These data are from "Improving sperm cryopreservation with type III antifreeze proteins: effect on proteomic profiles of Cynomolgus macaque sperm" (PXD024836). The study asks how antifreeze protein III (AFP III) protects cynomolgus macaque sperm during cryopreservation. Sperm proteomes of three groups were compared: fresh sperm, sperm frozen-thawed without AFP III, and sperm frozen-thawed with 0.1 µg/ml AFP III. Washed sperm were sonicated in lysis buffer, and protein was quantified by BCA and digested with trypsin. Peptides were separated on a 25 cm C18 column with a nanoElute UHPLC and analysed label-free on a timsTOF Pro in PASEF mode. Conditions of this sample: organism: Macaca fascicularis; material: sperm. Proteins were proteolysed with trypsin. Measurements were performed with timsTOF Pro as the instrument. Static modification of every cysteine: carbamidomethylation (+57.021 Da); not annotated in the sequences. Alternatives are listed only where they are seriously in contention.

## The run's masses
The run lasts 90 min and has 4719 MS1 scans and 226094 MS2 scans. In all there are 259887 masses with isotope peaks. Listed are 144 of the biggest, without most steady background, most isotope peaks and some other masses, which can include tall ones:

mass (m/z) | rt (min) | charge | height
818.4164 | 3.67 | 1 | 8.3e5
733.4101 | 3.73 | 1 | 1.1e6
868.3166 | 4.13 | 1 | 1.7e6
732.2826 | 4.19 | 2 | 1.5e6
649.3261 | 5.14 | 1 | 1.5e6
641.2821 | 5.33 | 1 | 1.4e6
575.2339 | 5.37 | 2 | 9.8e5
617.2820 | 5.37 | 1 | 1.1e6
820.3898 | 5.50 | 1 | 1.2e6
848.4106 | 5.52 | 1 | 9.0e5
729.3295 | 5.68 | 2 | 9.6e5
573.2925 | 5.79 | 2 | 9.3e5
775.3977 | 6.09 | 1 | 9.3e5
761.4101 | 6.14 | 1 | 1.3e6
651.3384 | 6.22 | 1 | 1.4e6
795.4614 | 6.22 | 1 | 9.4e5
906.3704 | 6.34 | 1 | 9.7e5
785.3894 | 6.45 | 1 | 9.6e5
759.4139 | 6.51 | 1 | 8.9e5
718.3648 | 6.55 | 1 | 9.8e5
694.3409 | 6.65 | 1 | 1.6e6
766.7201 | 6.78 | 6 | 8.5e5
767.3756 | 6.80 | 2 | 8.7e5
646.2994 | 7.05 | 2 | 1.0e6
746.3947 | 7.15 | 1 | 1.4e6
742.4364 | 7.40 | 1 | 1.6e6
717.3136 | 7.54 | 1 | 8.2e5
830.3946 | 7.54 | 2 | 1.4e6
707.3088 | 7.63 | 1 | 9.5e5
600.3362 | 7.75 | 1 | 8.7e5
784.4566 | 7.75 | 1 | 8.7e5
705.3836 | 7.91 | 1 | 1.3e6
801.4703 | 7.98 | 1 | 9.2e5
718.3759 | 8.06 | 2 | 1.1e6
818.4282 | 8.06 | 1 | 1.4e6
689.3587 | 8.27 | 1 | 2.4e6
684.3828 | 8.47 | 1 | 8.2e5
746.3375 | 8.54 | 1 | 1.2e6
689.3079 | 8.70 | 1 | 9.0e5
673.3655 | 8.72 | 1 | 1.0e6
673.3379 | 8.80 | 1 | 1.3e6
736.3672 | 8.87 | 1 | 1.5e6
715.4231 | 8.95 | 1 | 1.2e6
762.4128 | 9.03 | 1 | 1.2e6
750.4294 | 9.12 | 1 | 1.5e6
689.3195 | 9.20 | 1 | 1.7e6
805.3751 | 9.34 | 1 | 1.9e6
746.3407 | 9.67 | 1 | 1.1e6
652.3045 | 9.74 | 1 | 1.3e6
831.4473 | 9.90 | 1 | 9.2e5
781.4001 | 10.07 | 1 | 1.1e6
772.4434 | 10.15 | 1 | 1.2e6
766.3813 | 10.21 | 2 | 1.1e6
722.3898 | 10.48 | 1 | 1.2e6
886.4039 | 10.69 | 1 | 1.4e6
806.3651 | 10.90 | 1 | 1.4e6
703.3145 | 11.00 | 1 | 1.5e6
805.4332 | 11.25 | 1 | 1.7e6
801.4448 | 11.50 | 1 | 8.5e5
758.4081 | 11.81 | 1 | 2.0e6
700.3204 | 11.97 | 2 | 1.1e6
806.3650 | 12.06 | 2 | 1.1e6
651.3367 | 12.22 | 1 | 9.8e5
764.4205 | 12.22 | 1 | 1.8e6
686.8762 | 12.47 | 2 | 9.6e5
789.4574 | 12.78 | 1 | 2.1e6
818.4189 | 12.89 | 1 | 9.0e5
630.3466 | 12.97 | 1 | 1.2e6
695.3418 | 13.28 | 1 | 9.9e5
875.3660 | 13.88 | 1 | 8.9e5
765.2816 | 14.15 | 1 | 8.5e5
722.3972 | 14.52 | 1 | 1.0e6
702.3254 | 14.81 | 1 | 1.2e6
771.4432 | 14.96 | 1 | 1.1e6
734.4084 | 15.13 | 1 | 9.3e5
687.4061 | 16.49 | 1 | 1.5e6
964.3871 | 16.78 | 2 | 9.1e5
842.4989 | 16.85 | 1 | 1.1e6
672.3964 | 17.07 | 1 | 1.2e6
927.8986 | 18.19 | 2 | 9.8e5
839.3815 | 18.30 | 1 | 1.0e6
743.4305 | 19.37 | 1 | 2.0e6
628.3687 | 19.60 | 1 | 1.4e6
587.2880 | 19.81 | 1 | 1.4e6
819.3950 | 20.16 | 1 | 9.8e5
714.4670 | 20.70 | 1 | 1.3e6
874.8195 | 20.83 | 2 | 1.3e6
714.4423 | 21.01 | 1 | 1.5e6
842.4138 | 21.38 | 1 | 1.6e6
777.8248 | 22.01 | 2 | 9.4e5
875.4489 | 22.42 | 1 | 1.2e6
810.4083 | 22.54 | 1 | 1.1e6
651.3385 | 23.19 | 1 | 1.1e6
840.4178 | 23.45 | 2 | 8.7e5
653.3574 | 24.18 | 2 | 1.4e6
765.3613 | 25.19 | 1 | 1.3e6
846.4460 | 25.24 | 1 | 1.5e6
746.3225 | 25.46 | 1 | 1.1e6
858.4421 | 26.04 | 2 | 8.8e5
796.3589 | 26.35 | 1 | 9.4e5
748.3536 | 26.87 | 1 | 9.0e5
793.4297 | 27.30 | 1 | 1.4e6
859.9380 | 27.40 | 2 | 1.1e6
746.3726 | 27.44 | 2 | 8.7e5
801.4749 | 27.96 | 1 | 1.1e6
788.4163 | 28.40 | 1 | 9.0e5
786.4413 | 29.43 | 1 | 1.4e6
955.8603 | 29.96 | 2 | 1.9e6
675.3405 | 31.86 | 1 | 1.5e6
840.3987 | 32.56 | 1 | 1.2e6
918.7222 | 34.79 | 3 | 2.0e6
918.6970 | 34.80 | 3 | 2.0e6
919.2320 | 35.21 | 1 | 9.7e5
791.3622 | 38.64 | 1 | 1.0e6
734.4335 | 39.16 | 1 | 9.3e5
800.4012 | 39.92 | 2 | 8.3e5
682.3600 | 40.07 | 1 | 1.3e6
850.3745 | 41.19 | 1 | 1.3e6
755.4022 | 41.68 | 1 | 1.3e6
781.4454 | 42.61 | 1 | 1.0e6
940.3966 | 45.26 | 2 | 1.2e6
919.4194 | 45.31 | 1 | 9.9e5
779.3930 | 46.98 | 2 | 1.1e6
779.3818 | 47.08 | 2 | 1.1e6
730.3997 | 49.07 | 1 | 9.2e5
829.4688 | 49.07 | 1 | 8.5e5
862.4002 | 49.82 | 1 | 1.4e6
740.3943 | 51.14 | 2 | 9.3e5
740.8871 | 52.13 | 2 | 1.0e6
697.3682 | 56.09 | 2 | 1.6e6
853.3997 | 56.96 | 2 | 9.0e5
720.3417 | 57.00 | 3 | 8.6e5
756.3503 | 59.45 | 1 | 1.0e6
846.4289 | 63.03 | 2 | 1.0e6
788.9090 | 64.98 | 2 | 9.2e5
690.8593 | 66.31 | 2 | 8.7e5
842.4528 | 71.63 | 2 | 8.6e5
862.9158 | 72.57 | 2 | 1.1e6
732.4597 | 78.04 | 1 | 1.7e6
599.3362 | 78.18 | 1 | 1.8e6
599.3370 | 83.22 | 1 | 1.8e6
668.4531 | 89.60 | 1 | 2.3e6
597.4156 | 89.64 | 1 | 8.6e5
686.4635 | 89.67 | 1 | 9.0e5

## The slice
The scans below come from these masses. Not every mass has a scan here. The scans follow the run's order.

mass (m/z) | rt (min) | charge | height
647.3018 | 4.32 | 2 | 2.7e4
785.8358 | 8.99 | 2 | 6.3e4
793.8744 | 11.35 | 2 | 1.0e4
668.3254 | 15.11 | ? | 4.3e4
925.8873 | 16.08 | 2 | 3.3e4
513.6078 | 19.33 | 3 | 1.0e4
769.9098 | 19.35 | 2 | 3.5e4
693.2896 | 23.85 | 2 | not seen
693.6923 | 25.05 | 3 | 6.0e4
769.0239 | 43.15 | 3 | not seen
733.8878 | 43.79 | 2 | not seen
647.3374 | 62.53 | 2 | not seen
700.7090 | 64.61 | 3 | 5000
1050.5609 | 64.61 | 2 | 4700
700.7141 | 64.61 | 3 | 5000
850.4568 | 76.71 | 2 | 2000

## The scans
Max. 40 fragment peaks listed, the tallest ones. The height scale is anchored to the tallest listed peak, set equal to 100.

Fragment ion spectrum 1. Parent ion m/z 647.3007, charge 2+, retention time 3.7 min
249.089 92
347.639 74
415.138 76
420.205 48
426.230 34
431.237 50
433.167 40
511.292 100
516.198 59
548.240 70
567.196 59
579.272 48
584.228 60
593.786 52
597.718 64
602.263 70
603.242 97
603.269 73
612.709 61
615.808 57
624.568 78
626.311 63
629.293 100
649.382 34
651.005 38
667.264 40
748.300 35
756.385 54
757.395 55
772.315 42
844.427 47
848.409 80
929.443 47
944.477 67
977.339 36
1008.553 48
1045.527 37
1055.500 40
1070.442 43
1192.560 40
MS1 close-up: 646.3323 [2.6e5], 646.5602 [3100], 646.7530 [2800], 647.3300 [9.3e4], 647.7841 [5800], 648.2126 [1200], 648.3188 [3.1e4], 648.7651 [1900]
Peptide call: TM[+15.9949]TTSASSHLNK
Estimated confidence: 0.70
Fragment annotation:
b2: 249.089
b4-H2O: 433.167
y4: 511.292
y7: 756.385
y9: 944.477
y10: 1045.527
y11: 1192.560

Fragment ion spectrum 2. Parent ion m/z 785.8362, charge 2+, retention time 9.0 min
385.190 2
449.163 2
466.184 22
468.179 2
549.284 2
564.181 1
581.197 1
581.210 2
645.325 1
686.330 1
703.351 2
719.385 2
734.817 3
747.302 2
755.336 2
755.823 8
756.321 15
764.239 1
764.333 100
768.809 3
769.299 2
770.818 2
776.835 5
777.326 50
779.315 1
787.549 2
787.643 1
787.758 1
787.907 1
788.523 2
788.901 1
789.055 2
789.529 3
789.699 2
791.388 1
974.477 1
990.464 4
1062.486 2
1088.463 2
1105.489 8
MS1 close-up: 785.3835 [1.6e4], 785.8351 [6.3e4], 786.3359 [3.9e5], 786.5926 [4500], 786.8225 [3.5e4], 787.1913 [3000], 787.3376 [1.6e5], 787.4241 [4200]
Peptide call: RNNFK[+43.0058]SAEDCMR
Estimated confidence: 0.40
Fragment annotation:
b3: 385.190
y3-NH3: 449.163
y3: 466.184
y4-NH3: 564.181
y4: 581.210
b5-NH3: 686.330
b5: 703.351
prec-H2O++: 776.835
prec-NH3++: 777.326
b8: 990.464
b9-NH3: 1088.463
b9: 1105.489

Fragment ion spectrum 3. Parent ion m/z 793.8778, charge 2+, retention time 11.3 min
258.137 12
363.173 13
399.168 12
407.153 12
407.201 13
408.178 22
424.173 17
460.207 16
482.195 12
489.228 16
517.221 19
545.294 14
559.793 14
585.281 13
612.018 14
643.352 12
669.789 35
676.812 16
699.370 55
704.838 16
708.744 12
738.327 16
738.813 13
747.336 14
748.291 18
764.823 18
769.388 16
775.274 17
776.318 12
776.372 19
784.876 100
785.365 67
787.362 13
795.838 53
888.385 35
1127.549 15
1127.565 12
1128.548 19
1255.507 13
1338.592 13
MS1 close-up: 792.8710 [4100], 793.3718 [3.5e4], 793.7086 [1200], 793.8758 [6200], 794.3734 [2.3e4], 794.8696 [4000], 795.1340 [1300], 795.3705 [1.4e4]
Peptide call: ESDKGEELGPGNVQK
Estimated confidence: 0.35
Fragment annotation:
y2-NH3: 258.137
b4: 460.207
a5: 489.228
b5: 517.221
y5: 545.294
y7: 699.370
prec-H2O++: 784.876
prec-NH3++: 785.365
b8: 888.385
y11: 1127.565

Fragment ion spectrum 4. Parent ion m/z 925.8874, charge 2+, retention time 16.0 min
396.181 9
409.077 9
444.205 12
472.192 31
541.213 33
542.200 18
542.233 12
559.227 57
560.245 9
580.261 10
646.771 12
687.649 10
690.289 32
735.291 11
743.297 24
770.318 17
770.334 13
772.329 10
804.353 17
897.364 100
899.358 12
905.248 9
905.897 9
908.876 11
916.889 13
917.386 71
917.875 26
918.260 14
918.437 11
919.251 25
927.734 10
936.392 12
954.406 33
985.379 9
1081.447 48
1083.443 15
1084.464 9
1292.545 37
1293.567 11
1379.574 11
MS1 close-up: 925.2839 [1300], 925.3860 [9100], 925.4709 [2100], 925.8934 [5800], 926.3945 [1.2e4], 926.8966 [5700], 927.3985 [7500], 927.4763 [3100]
Peptide call: EDLNSPNPSPGGCYDTK
Estimated confidence: 0.90
Fragment annotation:
internal SPNP: 396.181
a4: 444.205
b4: 472.192
b5-H2O: 541.213
b5-NH3: 542.200
b5: 559.227
y12++: 646.771
y13++: 690.289
y6: 743.297
b7: 770.334
y8: 897.364
prec-H2O++: 916.889
prec-NH3++: 917.386
b9-H2O: 936.392
b9: 954.406
y10: 1081.447
y12: 1292.545
y13: 1379.574

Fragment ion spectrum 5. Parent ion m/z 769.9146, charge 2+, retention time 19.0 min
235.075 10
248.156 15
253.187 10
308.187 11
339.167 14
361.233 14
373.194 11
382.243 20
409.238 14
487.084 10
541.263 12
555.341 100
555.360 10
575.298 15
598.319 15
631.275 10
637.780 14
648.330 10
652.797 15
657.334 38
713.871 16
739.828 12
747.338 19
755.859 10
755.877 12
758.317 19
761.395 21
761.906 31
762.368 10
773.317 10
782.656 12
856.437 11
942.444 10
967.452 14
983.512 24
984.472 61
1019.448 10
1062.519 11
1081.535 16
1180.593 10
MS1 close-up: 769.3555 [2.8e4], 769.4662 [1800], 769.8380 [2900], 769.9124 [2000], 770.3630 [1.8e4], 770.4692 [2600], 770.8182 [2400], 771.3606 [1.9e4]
Peptide call: LLNTNHYQPPLTK
Estimated confidence: 0.90
Fragment annotation:
y2: 248.156
y3: 361.233
internal PPLT: 409.238
b9++: 541.263
y5: 555.341
prec-NH3++: 761.395
b8-NH3: 967.452
y8: 983.512
b8: 984.472
b9: 1081.535
y10-H2O: 1180.593

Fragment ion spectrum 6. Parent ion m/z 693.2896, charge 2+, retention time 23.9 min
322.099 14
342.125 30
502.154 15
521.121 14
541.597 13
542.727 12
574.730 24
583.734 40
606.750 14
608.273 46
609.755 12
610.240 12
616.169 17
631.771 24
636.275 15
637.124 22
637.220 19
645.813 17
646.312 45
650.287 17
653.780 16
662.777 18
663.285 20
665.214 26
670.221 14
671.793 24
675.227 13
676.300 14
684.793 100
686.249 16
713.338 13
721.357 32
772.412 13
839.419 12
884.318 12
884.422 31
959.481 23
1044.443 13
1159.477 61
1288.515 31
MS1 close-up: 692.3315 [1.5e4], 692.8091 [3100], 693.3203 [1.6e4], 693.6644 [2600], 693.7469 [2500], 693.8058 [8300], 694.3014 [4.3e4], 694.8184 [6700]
Peptide call: PEDCYISMNTR
Estimated confidence: 0.99
Fragment annotation:
b3: 342.125
b4: 502.154
y5: 608.273
a5: 637.220
b5: 665.214
y6: 721.357
y7: 884.422
y8: 1044.443
y9: 1159.477
y10: 1288.515

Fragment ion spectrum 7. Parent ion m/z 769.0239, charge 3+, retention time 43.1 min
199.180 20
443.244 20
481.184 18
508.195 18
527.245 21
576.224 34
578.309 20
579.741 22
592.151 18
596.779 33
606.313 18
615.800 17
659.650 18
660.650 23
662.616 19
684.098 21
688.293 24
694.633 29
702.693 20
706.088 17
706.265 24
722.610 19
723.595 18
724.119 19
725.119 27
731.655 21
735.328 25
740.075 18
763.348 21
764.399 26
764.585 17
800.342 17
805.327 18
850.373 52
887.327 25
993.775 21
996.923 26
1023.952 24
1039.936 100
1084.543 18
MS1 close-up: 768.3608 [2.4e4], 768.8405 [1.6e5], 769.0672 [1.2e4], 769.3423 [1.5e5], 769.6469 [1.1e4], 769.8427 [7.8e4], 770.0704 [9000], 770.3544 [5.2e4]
Peptide call: no reliable match

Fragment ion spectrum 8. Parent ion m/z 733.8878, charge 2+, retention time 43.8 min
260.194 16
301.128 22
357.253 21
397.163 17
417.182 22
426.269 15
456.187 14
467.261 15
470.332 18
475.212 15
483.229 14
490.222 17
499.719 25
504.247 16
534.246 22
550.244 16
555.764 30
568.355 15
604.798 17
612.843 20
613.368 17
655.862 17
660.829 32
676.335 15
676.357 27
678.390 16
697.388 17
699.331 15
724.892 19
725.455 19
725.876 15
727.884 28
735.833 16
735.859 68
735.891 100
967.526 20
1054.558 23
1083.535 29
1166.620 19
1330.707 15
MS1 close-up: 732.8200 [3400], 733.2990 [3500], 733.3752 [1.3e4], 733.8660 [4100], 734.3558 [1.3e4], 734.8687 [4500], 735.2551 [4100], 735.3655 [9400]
Peptide call: HYISPFHDIPLK
Estimated confidence: 0.50
Fragment annotation:
y2: 260.194
b2: 301.128
y3: 357.253
y4: 470.332
b4-H2O: 483.229
b8-H2O++: 490.222
b9++: 555.764
b11++: 660.829
prec-H2O++: 724.892

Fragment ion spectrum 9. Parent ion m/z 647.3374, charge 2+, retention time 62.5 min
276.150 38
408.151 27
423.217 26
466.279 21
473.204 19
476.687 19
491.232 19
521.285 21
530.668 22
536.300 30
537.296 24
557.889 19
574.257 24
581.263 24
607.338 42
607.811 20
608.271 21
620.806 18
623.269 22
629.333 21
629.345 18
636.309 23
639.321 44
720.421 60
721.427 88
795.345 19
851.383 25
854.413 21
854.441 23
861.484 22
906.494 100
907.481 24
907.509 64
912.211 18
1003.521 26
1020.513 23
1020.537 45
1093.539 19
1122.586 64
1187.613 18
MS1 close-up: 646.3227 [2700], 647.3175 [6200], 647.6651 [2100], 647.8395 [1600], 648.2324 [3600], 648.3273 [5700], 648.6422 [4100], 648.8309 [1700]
Peptide call: ATTNWIALFEK
Estimated confidence: 0.99
Fragment annotation:
y2: 276.150
y3: 423.217
y4: 536.300
b5: 574.257
y5: 607.338
y6: 720.421
b8-NH3: 854.441
y7: 906.494
y8-NH3: 1003.521
y8: 1020.537

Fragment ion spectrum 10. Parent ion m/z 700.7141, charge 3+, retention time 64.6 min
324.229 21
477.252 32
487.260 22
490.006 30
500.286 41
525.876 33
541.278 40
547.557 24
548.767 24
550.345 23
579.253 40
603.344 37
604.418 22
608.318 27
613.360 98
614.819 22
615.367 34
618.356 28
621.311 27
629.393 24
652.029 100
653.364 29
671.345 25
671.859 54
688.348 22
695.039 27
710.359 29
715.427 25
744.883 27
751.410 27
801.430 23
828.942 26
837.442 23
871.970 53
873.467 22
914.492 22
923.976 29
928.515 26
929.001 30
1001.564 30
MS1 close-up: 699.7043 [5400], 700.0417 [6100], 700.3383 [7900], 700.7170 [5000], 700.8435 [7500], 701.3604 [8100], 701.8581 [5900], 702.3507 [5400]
Peptide call: FPIAAQVDKEQLFPAAQVK
Estimated confidence: 0.75
Fragment annotation:
b9-NH3++: 477.252
b5: 500.286
b10-H2O++: 541.278
y6: 613.360
prec-NH3+++: 695.039
y16++: 871.970
y17++: 928.515
y9: 1001.564

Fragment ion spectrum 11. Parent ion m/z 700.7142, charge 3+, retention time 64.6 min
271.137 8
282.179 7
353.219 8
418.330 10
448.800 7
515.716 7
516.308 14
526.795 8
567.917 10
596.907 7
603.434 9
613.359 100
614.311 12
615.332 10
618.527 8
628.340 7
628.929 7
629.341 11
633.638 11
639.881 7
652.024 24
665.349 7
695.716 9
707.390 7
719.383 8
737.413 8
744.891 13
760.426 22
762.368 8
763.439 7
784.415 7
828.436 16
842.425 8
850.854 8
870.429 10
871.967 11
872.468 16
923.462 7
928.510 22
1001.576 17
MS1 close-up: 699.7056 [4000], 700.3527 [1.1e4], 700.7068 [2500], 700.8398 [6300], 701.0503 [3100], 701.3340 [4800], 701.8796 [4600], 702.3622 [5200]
Peptide call: FPIAAQVDKEQLFPAAQVK
Estimated confidence: 0.99
Fragment annotation:
internal AAQ: 271.137
internal PIA: 282.179
y5: 516.308
y6: 613.359
b11++: 614.311
b6: 628.340
y7: 760.426
b14-NH3++: 784.415
b15++: 828.436
b8: 842.425
y16++: 871.967
y16++ isotope: 872.468
y17++: 928.510
y9: 1001.576

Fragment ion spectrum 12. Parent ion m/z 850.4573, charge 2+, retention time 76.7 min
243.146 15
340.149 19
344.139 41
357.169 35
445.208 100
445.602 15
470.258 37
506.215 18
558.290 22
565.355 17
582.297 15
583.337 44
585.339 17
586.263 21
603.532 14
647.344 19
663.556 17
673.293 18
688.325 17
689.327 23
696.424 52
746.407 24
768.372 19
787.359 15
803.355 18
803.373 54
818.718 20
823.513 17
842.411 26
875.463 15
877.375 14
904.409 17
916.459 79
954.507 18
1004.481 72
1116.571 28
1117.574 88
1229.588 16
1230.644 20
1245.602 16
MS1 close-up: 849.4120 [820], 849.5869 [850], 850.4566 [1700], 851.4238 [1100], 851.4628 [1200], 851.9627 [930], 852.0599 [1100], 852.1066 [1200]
Peptide call: LGALDILEEVNLSGTR
Estimated confidence: 0.90
Fragment annotation:
b5: 470.258
b6: 583.337
y6: 647.344
b7: 696.424
y7: 746.407
y8: 875.463
b9: 954.507
y9: 1004.481
y10: 1117.574
y11: 1230.644

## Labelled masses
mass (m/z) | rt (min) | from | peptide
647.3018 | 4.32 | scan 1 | TM[+15.9949]TTSASSHLNK (uncertain)
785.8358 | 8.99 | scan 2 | RNNFK[+43.0058]SAEDCMR (only a guess)
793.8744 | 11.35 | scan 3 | ESDKGEELGPGNVQK (only a guess)
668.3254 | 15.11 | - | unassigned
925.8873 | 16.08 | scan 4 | EDLNSPNPSPGGCYDTK
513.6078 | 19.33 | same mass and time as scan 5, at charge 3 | LLNTNHYQPPLTK
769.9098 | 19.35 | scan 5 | LLNTNHYQPPLTK
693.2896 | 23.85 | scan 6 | PEDCYISMNTR
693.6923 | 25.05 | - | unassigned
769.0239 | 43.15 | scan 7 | unassigned
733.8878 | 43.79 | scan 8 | HYISPFHDIPLK (uncertain)
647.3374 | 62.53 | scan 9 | ATTNWIALFEK
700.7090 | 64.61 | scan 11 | FPIAAQVDKEQLFPAAQVK
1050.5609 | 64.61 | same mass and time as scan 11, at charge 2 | FPIAAQVDKEQLFPAAQVK
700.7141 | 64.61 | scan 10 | FPIAAQVDKEQLFPAAQVK (uncertain)
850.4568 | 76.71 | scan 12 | LGALDILEEVNLSGTR